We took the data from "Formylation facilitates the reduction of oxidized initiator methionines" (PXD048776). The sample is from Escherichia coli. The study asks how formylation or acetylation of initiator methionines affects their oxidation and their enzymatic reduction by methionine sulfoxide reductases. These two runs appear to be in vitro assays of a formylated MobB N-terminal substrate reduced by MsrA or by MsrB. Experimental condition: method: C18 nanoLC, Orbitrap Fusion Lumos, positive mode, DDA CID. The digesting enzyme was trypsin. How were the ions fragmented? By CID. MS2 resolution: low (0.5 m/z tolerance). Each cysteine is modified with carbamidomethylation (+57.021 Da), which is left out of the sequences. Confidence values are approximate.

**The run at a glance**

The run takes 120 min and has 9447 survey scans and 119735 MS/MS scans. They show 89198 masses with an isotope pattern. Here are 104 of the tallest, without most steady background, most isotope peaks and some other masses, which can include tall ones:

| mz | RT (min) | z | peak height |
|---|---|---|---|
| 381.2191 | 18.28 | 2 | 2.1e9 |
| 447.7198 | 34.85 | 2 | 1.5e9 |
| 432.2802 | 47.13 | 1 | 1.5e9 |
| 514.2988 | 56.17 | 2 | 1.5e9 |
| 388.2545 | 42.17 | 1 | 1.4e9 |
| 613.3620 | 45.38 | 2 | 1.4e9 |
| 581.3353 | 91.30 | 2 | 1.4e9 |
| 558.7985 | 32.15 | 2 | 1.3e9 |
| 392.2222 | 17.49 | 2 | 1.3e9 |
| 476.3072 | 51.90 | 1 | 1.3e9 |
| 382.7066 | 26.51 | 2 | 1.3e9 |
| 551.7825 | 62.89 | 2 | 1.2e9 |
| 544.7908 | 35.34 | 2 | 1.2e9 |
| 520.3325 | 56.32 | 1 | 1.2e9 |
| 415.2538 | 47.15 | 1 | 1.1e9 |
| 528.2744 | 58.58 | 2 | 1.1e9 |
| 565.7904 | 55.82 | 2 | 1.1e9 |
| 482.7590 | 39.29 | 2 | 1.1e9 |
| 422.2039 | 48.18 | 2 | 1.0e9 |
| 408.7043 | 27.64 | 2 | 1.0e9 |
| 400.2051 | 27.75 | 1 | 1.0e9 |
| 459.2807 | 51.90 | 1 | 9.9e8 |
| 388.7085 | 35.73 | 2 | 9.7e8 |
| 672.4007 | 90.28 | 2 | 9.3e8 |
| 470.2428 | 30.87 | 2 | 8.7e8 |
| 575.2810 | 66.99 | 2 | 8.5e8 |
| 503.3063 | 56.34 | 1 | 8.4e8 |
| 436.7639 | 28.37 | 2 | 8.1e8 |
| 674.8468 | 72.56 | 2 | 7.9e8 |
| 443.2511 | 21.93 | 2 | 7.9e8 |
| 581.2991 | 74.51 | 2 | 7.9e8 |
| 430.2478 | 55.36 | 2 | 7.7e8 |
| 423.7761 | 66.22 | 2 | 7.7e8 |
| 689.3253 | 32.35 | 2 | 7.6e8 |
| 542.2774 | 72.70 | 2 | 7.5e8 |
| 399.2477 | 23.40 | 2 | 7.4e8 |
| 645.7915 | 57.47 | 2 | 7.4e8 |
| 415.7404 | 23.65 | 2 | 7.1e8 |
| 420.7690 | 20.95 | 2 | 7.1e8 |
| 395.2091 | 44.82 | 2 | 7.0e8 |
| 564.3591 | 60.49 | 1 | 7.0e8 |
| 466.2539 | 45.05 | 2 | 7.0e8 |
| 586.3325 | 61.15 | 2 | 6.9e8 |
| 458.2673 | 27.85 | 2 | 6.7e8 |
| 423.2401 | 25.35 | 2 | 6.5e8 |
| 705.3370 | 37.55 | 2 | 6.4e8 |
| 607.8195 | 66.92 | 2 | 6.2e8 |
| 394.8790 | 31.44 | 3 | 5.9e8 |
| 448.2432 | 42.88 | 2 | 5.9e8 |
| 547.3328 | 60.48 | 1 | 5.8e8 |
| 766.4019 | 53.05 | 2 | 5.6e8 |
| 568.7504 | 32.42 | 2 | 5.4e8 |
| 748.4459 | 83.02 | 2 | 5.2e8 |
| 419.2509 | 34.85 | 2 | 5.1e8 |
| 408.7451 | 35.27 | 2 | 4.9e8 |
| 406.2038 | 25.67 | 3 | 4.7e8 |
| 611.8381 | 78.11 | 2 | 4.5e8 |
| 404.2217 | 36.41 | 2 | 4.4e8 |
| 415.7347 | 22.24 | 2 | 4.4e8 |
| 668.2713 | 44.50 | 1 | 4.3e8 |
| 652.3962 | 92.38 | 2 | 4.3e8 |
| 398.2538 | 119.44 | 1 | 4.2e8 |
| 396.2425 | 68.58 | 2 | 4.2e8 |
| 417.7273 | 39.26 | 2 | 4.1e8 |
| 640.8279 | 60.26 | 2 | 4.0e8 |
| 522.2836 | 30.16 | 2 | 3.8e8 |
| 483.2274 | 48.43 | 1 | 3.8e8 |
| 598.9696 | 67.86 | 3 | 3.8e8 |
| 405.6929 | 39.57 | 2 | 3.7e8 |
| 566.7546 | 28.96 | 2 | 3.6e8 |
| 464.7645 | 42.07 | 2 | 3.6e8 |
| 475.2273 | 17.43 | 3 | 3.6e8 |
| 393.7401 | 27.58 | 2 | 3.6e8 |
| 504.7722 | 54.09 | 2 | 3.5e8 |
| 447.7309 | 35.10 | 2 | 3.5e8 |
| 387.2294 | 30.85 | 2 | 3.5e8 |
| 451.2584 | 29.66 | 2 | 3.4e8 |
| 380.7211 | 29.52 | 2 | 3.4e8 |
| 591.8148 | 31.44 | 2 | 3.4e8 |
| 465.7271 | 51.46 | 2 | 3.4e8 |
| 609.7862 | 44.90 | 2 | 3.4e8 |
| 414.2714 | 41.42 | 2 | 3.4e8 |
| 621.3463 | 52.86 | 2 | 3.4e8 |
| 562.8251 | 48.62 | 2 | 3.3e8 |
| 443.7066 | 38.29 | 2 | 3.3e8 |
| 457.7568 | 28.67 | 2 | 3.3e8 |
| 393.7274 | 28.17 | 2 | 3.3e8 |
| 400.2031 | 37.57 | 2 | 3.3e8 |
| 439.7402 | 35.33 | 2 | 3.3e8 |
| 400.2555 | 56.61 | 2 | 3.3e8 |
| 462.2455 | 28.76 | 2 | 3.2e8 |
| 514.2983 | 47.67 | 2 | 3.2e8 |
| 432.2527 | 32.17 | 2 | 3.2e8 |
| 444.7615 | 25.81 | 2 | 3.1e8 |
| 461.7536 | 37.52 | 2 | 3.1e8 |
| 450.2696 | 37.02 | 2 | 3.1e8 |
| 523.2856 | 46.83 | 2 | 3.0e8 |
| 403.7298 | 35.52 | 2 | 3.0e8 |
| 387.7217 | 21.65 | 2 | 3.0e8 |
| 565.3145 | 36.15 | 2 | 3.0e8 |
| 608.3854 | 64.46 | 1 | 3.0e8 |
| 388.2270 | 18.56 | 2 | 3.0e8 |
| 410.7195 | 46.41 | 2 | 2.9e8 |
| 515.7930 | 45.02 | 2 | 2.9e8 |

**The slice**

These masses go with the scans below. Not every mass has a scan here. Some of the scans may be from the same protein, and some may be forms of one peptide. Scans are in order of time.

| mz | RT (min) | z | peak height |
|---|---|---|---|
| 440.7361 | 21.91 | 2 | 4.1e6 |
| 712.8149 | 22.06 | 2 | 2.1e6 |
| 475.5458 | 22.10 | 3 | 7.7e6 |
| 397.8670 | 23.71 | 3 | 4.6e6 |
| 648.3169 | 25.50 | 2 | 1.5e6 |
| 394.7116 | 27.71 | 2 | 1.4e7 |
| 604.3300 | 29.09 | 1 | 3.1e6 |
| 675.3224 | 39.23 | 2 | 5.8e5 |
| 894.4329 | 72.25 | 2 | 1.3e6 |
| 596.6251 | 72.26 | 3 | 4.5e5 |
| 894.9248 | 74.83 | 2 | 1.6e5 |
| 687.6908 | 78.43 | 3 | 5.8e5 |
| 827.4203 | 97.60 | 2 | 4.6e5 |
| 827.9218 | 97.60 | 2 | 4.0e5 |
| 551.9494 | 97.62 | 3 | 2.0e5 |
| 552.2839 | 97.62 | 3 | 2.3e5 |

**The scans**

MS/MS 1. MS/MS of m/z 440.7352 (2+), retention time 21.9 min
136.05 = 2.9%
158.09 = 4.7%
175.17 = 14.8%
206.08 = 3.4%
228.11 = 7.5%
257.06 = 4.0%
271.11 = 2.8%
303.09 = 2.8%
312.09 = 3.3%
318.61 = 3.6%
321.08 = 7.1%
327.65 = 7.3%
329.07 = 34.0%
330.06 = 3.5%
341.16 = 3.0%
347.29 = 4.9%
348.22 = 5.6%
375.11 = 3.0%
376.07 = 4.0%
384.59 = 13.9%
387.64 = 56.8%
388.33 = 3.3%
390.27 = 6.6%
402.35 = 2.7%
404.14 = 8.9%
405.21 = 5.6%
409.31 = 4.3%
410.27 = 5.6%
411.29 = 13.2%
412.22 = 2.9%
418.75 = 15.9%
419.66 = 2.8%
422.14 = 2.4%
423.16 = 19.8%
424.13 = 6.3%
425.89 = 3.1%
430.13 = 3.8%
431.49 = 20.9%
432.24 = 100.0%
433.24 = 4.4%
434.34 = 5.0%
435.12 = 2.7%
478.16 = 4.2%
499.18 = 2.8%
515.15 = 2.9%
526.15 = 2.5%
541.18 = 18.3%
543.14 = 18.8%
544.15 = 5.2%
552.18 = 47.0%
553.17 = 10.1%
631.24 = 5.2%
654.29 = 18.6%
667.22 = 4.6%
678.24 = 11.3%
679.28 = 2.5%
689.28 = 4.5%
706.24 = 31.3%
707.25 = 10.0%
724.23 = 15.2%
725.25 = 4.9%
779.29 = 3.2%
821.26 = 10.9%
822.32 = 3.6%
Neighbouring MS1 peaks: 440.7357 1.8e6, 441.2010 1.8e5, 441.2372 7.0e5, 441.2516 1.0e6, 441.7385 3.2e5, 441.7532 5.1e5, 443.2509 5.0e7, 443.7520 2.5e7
Peptide matches: {"RGDTLYR": 0.99}
Source protein: Uncharacterized lipoprotein YgeR (ygeR, Q46798)
Matched peaks: y1 175.17 | y4 552.18 | y5 667.22 | y6 724.23 | b3 329.07 | b4 430.13 | b5 543.14 | b6 706.24 | y1-NH3 158.09 | y2-NH3 321.08 | b3-NH3 312.09 | b5-NH3 526.15 | b6-NH3 689.28 | a5 515.15 | a6 678.24 | parent-H2O++ 431.49 | imm. Y 136.05 | b5 M+1 544.15 | y4 M+1 553.17 | y6 M+1 725.25

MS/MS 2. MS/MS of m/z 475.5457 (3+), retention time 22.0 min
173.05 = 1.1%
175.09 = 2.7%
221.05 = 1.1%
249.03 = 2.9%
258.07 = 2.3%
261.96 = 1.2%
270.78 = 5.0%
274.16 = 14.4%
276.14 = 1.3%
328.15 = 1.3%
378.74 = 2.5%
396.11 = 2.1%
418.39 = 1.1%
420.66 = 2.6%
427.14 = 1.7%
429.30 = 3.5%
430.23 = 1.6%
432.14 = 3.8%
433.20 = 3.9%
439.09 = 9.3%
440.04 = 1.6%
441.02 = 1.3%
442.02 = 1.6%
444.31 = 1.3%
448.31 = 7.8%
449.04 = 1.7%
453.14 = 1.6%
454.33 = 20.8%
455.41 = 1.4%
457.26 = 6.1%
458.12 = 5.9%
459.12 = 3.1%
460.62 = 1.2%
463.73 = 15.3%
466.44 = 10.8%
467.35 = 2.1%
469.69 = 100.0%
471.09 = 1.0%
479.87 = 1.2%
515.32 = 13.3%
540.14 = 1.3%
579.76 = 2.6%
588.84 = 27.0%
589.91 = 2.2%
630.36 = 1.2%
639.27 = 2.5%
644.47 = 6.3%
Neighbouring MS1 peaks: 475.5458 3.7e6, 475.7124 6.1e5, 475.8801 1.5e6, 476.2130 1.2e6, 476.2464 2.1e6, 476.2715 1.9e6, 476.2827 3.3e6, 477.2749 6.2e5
Peptide matches: {"M[Oxidation]TFATTTDGNHGR": 0.99}
Source protein: Diaminopropionate ammonia-lyase (ygeX, P66901)
Matched peaks: y1 175.09 | y5++ 270.78 | y7++ 378.74 | y8++ 429.30 | y10++ 515.32 | y12++ 639.27 | b2 249.03 | b3 396.11 | a4 439.09 | parent-H2O+++ 469.69

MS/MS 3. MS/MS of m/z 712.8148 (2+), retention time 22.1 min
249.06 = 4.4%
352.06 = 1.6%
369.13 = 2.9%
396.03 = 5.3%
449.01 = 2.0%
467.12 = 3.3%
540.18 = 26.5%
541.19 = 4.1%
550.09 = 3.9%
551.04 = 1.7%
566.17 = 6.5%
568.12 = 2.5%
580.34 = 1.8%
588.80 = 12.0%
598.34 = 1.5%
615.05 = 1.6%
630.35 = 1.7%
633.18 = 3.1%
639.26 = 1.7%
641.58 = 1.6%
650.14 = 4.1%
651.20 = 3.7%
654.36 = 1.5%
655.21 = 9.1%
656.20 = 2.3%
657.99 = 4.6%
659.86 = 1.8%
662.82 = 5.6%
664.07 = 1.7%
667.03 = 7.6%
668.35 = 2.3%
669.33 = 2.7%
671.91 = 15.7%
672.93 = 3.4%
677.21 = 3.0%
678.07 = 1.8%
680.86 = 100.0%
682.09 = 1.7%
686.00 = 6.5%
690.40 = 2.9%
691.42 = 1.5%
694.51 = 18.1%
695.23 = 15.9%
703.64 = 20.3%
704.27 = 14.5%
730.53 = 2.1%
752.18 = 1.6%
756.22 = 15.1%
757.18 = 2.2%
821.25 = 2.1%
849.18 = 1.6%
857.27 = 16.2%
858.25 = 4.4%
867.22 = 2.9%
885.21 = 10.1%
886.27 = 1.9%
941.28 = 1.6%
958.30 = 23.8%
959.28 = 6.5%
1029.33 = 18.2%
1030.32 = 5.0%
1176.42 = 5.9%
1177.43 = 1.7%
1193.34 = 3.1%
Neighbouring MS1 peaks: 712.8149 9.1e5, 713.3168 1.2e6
Peptide matches: {"M[Oxidation]TFATTTDGNHGR": 0.99}
Source protein: Diaminopropionate ammonia-lyase (ygeX, P66901)
Matched peaks: y3 369.13 | y5 540.18 | y6 655.21 | y7 756.22 | y8 857.27 | y9 958.30 | y10 1029.33 | y11++ 588.80 | b2 249.06 | b3 396.03 | b4 467.12 | b5 568.12 | b6 669.33 | b8 885.21 | b11 1193.34 | b4-H2O 449.01 | b5-H2O 550.09 | b7-H2O 752.18 | b8-H2O 867.22 | parent-H2O++ 703.64 | y5 M+1 541.19 | b5-H2O M+1 551.04 | y6 M+1 656.20 | y7 M+1 757.18 | y8 M+1 858.25 | b8 M+1 886.27 | y9 M+1 959.28 | y10 M+1 1030.32

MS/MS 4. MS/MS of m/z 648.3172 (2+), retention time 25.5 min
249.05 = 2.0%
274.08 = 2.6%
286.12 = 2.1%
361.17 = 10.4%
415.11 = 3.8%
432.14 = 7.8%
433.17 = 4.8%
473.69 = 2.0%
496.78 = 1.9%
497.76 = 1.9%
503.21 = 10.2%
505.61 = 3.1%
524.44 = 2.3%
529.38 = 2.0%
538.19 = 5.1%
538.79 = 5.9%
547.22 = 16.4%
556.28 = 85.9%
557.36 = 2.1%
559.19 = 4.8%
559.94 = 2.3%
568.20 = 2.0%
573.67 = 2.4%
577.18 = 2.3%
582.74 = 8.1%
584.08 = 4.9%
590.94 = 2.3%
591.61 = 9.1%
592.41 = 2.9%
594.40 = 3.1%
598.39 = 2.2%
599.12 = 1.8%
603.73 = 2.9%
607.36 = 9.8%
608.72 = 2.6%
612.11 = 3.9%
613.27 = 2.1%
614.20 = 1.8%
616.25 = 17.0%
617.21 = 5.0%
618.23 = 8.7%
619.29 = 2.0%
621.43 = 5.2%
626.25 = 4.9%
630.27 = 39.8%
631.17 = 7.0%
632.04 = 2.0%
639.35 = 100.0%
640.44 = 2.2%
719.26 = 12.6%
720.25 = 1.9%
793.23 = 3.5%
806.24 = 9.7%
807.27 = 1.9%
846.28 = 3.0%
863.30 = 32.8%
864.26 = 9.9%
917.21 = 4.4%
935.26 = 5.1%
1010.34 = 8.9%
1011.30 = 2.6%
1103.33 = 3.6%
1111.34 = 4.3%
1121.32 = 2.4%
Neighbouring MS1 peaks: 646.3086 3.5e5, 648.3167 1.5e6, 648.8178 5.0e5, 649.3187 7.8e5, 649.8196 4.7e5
Peptide matches: {"IATM[Oxidation]GSTDAASVR": 0.99}
Source protein: Uncharacterized lipoprotein YgeR (ygeR, Q46798)
Matched peaks: y2 274.08 | y3 361.17 | y4 432.14 | y5 503.21 | y6 618.23 | y7 719.26 | y8 806.24 | y9 863.30 | y10 1010.34 | y10++ 505.61 | y11 1111.34 | y11++ 556.28 | y12++ 591.61 | b3 286.12 | b6 577.18 | b8 793.23 | b10 935.26 | b12 1121.32 | y11-H2O++ 547.22 | y12-H2O++ 582.74 | b6-H2O 559.19 | b10-H2O 917.21 | b12-H2O 1103.33 | parent-H2O++ 639.35 | y6 M+1 619.29 | y7 M+1 720.25 | y8 M+1 807.27 | y10 M+1 1011.30

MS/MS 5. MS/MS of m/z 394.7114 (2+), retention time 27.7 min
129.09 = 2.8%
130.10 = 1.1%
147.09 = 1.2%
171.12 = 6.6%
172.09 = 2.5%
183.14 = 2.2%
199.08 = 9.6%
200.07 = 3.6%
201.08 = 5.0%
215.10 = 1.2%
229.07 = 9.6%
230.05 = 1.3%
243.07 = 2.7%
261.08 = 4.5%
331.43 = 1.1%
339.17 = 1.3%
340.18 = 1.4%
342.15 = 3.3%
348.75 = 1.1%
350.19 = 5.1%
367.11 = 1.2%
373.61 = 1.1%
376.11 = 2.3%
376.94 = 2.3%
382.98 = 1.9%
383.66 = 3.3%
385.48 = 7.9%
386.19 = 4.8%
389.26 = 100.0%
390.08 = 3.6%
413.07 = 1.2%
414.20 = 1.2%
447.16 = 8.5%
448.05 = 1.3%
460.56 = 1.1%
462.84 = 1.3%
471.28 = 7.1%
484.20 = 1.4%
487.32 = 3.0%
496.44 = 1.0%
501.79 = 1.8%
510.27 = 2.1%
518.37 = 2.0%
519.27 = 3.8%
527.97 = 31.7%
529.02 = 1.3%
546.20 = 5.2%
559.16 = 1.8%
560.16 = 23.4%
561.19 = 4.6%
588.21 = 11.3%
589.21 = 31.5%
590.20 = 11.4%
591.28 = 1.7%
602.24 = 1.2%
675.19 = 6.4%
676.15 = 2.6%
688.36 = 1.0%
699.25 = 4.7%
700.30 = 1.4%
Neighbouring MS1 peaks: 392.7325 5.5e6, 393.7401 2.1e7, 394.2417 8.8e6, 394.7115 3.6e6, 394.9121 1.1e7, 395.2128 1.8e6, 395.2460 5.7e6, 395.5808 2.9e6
Peptide matches: {"IDIADNK": 0.99}
Source protein: Diaminopropionate ammonia-lyase (ygeX, P66901)
Matched peaks: y2 261.08 | y3 376.11 | y4 447.16 | y5 560.16 | y6 675.19 | b2 229.07 | b3 342.15 | y1-H2O 129.09 | y2-H2O 243.07 | b5-H2O 510.27 | a2 201.08 | y4 M+1 448.05 | y5 M+1 561.19 | y6 M+1 676.15

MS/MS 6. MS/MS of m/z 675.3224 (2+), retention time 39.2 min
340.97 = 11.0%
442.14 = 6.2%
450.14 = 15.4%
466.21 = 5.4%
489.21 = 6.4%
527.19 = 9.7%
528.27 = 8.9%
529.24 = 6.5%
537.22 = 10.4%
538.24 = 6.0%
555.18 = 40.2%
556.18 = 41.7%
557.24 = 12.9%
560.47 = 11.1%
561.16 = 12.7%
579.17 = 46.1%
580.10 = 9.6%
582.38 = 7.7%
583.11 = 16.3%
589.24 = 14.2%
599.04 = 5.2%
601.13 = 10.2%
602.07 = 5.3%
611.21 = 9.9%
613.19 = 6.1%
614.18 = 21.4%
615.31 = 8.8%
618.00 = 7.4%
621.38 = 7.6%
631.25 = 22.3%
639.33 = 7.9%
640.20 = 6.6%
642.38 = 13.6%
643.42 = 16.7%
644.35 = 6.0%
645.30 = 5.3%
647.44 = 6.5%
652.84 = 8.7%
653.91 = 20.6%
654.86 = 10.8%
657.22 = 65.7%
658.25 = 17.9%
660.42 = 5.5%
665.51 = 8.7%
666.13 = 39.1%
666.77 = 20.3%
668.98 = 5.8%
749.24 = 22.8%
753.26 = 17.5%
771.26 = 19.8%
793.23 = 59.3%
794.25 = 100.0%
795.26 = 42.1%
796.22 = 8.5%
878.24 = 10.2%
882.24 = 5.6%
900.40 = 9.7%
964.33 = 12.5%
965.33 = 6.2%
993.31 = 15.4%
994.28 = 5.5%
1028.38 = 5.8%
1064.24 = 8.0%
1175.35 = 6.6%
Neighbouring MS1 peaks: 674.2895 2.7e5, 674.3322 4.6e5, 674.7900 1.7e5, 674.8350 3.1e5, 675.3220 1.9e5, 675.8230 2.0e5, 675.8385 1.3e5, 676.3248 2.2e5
Peptide matches: {"ATLADEAVEQM[Oxidation]R": 0.99}
Source protein: Diaminopropionate ammonia-lyase (ygeX, P66901)
Matched peaks: y3 450.14 | y4 579.17 | y6 749.24 | y7 878.24 | y8 993.31 | y9 1064.24 | y10++ 589.24 | b6 601.13 | b8 771.26 | b9 900.40 | b10 1028.38 | b11 1175.35 | y4-H2O 561.16 | b6-H2O 583.11 | b8-H2O 753.26 | b9-H2O 882.24 | parent-H2O++ 666.13 | y4 M+1 580.10 | b6 M+1 602.07 | y8 M+1 994.28

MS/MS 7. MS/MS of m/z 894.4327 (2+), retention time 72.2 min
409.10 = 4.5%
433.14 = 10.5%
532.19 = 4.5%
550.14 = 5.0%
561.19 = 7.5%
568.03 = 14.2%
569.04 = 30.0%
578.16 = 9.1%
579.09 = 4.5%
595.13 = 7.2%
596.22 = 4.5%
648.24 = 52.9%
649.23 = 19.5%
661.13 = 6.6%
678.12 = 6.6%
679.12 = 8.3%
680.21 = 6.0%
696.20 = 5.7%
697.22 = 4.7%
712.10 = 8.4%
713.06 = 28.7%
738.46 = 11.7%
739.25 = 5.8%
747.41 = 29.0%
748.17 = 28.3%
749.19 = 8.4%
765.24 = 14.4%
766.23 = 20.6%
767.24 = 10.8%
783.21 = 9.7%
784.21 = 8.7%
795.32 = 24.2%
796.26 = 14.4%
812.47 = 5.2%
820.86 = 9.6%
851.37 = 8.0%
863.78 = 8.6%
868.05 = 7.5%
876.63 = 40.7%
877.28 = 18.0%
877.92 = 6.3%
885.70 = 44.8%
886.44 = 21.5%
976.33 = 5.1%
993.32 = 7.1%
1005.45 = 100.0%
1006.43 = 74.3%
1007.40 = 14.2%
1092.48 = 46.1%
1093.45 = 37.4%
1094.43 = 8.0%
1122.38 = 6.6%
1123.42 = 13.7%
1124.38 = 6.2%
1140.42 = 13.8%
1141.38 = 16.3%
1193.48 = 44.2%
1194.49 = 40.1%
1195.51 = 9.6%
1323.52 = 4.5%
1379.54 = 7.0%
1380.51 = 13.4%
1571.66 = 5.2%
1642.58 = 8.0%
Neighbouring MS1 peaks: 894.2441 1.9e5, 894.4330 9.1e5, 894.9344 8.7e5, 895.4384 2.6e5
Peptide matches: {"FFNGETSPLFSQSQAK": 0.99}
Source protein: Diaminopropionate ammonia-lyase (ygeX, P66901)
Matched peaks: y4 433.14 | y5 561.19 | y6 648.24 | y7 795.32 | y9 1005.45 | y10 1092.48 | y11 1193.48 | y13 1379.54 | y14++ 747.41 | y15++ 820.86 | b3 409.10 | b5 595.13 | b6 696.20 | b7 783.21 | b9 993.32 | b10 1140.42 | y14-H2O++ 738.46 | b5-NH3 578.16 | b6-H2O 678.12 | b6-NH3 679.12 | b7-H2O 765.24 | b7-NH3 766.23 | b9-NH3 976.33 | b10-H2O 1122.38 | b10-NH3 1123.42 | parent-H2O++ 885.70 | b5-NH3 M+1 579.09 | y6 M+1 649.23 | b7-NH3 M+1 767.24 | y7 M+1 796.26 | y9 M+1 1006.43 | y10 M+1 1093.45 | b10-NH3 M+1 1124.38 | y11 M+1 1194.49

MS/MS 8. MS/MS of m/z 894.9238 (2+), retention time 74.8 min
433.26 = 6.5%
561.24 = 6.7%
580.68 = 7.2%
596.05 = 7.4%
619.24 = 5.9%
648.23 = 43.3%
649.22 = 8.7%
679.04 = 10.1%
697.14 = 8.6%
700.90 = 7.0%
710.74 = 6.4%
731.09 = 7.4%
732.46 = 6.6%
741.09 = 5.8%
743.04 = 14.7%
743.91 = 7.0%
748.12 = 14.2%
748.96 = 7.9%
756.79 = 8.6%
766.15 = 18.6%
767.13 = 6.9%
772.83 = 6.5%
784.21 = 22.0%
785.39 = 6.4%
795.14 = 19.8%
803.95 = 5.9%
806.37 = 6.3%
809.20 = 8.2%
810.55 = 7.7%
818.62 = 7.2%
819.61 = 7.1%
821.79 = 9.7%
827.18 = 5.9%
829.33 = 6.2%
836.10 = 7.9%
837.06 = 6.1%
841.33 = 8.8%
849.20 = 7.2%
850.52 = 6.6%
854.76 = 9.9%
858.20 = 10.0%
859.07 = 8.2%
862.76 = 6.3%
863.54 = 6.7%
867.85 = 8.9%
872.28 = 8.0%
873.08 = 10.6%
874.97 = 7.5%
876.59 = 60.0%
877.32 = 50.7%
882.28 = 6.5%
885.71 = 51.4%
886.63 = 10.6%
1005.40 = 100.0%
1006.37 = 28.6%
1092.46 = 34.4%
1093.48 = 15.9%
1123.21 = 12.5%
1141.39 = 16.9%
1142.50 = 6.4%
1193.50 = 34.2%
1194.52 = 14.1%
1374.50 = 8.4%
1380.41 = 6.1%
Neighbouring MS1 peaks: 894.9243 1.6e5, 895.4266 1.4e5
Against scan 7, this peptide measures about 0.98 Da heavier. Recurring here: scan 7's y4, y5, y6, y9, y10 and y11.
Peptide matches: {"FFN[Deamidated]GETSPLFSQSQAK": 0.90}
Source protein: Diaminopropionate ammonia-lyase (ygeX, P66901)
Matched peaks: y4 433.26 | y5 561.24 | y6 648.23 | y9 1005.40 | y10 1092.46 | y11 1193.50 | y15++ 821.79 | b5 596.05 | b6 697.14 | b7 784.21 | b10 1141.39 | b6-H2O 679.04 | b7-H2O 766.15 | parent-H2O++ 885.71 | y6 M+1 649.22 | b7 M+1 785.39 | y9 M+1 1006.37 | y10 M+1 1093.48 | b10 M+1 1142.50 | y11 M+1 1194.52

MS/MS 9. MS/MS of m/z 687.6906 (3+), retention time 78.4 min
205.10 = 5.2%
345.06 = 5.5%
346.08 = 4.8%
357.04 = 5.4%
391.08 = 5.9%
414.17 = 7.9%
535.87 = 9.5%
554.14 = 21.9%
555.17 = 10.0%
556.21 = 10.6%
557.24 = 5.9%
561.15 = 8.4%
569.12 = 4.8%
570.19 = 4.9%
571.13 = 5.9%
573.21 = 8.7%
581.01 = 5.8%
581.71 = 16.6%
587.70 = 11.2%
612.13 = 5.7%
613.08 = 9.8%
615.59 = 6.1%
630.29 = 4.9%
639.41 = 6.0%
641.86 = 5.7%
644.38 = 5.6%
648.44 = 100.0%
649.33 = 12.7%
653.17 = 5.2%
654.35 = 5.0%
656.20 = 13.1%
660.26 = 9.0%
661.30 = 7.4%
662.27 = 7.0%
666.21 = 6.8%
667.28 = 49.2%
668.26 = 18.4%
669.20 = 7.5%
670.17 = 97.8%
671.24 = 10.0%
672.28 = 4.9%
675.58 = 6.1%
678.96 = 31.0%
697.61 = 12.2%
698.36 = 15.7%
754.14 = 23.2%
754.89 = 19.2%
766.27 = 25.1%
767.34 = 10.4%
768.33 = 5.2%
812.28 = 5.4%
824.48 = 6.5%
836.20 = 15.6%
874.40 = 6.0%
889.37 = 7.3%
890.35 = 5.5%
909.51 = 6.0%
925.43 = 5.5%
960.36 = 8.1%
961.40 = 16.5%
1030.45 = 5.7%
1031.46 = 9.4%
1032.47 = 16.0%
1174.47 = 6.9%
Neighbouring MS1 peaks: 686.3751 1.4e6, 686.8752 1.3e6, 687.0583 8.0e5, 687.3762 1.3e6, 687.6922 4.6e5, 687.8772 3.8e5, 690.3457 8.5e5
Peptide matches: {"GVAWAAQQLGQNAVIYM[Oxidation]PK": 0.90}
Source protein: Diaminopropionate ammonia-lyase (ygeX, P66901)
Matched peaks: y3 391.08 | y4 554.14 | y5 667.28 | y6 766.27 | y15++ 824.48 | b4 414.17 | b6 556.21 | b8 812.28 | b9 925.43 | b12++ 613.08 | b13++ 648.44 | b14++ 698.36 | b15++ 754.14 | b16++ 836.20 | b7-H2O 666.21 | b13-H2O++ 639.41 | a7 656.20 | y4 M+1 555.17 | y5 M+1 668.26 | y6 M+1 767.34

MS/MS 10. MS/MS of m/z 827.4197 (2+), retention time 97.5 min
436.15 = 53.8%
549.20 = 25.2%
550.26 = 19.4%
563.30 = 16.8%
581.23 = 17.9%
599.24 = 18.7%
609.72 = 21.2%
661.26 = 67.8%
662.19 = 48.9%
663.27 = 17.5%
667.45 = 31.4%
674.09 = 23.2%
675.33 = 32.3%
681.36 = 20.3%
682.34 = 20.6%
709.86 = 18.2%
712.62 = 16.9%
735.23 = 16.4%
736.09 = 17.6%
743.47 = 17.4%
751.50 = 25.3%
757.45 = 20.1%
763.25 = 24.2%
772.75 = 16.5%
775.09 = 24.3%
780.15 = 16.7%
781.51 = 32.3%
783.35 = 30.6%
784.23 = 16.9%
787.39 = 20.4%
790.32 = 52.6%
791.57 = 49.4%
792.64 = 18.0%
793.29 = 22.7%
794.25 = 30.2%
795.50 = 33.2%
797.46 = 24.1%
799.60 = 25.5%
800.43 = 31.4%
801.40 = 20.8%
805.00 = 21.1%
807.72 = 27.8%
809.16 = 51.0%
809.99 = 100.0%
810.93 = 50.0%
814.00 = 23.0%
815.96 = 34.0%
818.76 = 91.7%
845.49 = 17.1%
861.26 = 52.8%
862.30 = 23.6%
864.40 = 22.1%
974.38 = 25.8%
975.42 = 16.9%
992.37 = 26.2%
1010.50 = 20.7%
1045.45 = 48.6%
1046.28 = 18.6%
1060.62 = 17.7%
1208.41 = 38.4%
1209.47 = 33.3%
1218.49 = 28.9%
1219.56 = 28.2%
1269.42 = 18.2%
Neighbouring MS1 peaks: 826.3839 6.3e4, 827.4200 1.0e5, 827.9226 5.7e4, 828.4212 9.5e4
Peptide matches: {"M[Oxidation]LGGAYAIAQLLCEK": 0.99}
Source protein: Diaminopropionate ammonia-lyase (ygeX, P66901)
Matched peaks: y3 436.15 | y4 549.20 | y6 790.32 | y7 861.26 | y9 1045.45 | y10 1208.41 | b8 793.29 | b9 864.40 | b10 992.37 | b12 1218.49 | a6 581.23 | y8 or b10-H2O 974.38 | y7 M+1 862.30 | y9 M+1 1046.28 | y10 M+1 1209.47

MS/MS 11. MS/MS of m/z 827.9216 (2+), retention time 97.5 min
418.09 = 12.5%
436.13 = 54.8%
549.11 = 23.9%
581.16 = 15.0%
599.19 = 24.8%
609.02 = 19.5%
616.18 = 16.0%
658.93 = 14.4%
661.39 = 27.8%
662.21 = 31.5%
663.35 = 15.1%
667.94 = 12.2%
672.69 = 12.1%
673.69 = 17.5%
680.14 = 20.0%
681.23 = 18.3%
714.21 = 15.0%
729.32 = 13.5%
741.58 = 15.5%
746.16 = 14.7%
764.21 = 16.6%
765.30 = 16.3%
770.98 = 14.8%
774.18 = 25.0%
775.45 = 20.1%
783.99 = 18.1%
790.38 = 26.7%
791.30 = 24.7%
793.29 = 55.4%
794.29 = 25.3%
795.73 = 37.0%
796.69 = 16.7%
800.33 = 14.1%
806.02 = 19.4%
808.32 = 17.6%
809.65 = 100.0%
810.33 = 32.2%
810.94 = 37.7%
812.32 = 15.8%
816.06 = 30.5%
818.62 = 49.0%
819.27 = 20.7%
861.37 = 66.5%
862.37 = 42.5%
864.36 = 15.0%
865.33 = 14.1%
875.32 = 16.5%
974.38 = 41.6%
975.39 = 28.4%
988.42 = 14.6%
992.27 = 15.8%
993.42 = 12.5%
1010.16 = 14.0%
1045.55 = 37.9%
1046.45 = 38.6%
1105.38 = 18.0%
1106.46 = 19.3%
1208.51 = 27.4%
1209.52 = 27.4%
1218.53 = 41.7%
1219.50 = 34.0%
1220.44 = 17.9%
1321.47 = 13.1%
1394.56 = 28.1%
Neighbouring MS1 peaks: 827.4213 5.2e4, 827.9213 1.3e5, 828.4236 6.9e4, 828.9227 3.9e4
Peptide matches: {"M[Oxidation]LGGAYAIAQLLCEK isolated at M+1": 0.99}
Source protein: Diaminopropionate ammonia-lyase (ygeX, P66901)
Matched peaks: y3 436.13 | y4 549.11 | y5 662.21 | y6 790.38 | y7 861.37 | y8 974.38 | y9 1045.55 | y10 1208.51 | b7 680.14 | b8 793.29 | b9 864.36 | b10 992.27 | b11 1105.38 | b12 1218.53 | a6 581.16 | a5 or y3-H2O 418.09 | parent-H2O++ 818.62 | y5 M+1 663.35 | b8 M+1 794.29 | y7 M+1 862.37 | b10 M+1 993.42 | b12 M+1 1219.50

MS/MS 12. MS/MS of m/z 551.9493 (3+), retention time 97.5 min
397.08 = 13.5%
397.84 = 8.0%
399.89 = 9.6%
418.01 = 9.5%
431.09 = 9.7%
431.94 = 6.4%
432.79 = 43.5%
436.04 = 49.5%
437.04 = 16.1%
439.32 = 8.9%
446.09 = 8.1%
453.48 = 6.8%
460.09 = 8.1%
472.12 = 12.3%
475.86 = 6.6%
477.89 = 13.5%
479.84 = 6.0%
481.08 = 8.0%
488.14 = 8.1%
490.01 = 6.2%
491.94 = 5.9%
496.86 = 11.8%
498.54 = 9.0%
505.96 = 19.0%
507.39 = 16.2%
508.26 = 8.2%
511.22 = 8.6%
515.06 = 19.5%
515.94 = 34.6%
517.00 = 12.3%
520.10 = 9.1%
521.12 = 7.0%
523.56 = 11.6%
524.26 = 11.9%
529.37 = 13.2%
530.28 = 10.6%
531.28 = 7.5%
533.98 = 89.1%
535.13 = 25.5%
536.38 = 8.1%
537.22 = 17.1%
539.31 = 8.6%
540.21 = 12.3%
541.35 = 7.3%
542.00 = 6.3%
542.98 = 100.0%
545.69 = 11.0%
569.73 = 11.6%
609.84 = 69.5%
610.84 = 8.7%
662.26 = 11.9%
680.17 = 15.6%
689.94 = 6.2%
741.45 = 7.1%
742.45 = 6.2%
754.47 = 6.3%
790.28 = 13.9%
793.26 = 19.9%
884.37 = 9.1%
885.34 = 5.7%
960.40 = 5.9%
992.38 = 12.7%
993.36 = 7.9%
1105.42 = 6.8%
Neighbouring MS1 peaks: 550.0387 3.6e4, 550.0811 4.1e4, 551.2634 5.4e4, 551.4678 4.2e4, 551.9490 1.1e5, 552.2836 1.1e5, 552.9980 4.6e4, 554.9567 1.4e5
The same neutral mass as scan 10, in a different charge state and at about the same time. Recurring here: that scan's b8, b10, y3 and y6.
Peptide matches: {"M[Oxidation]LGGAYAIAQLLCEK": 0.99}
Source protein: Diaminopropionate ammonia-lyase (ygeX, P66901)
Matched peaks: y3 436.04 | y5 662.26 | y6 790.28 | y7++ 431.09 | b5 446.09 | b7 680.17 | b8 793.26 | b8++ 397.08 | b9++ 432.79 | b10 992.38 | b10++ 496.86 | b11 1105.42 | b12++ 609.84 | b13++ 689.94 | y3 M+1 437.04 | b10 M+1 993.36

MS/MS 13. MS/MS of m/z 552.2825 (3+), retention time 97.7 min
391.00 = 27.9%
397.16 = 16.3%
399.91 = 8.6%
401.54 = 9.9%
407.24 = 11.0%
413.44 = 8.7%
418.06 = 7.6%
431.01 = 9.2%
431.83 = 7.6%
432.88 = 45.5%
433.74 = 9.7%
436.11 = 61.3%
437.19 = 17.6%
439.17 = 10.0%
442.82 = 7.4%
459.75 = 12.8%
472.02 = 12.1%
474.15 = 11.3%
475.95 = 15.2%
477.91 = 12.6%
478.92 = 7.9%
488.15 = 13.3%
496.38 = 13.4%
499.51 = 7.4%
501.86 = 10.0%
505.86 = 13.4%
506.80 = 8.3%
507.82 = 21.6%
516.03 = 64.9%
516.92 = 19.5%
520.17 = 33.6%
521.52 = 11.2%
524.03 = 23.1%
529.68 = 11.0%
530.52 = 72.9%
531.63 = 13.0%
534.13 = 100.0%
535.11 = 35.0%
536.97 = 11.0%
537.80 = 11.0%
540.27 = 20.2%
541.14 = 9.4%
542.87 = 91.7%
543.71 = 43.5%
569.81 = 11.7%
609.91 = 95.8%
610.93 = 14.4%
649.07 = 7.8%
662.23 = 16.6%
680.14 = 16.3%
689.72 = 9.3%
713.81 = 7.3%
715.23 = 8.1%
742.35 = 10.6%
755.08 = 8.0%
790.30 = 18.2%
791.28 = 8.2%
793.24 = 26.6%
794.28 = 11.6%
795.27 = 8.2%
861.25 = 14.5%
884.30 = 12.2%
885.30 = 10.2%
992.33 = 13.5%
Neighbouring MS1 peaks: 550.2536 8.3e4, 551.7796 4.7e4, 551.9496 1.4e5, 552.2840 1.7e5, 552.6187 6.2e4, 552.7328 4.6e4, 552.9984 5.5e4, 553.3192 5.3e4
Peptide matches: {"M[Oxidation]LGGAYAIAQLLCEK isolated at M+1": 0.40}
Source protein: Diaminopropionate ammonia-lyase (ygeX, P66901), if the peptide is right
Matched peaks: y3 436.11 | y5 662.23 | y6 790.30 | y7 861.25 | y7++ 431.01 | b7 680.14 | b8 793.24 | b8++ 397.16 | b9++ 432.88 | b10 992.33 | b12++ 609.91 | b13++ 689.72 | y3 M+1 437.19 | y6 M+1 791.28 | b8 M+1 794.28

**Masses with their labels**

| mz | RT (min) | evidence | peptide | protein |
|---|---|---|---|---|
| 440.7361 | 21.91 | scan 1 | RGDTLYR | ygeR |
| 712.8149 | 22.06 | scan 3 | M[Oxidation]TFATTTDGNHGR | ygeX |
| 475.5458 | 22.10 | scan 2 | M[Oxidation]TFATTTDGNHGR | ygeX |
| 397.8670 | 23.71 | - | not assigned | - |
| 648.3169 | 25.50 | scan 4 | IATM[Oxidation]GSTDAASVR | ygeR |
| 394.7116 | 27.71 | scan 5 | IDIADNK | ygeX |
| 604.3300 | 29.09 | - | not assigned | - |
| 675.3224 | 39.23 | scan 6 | ATLADEAVEQM[Oxidation]R | ygeX |
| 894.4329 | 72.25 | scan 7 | FFNGETSPLFSQSQAK | ygeX |
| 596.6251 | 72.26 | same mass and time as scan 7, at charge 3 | FFNGETSPLFSQSQAK | ygeX |
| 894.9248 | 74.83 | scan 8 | FFN[Deamidated]GETSPLFSQSQAK | ygeX |
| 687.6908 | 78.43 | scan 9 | GVAWAAQQLGQNAVIYM[Oxidation]PK | ygeX |
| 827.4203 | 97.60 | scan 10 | M[Oxidation]LGGAYAIAQLLCEK | ygeX |
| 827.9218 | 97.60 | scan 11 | M[Oxidation]LGGAYAIAQLLCEK isolated at M+1 | ygeX |
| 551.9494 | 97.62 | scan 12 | M[Oxidation]LGGAYAIAQLLCEK | ygeX |
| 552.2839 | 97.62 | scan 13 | M[Oxidation]LGGAYAIAQLLCEK isolated at M+1 (only a guess) | ygeX, if the peptide is right |

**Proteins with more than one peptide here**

- Scans 1 and 4: 2 peptides of Uncharacterized lipoprotein YgeR (ygeR, Q46798). These scans cover residues 46-52 and 212-224 of its 251 residues.
- Scans 2, 3, 5, 6, 7, 8, 9, 10, 11 and 12: 6 peptides of Diaminopropionate ammonia-lyase (ygeX, P66901). These scans cover residues 8-30, 78-92, 113-144 and 207-218 of its 398 residues. Scan 13 may belong here too.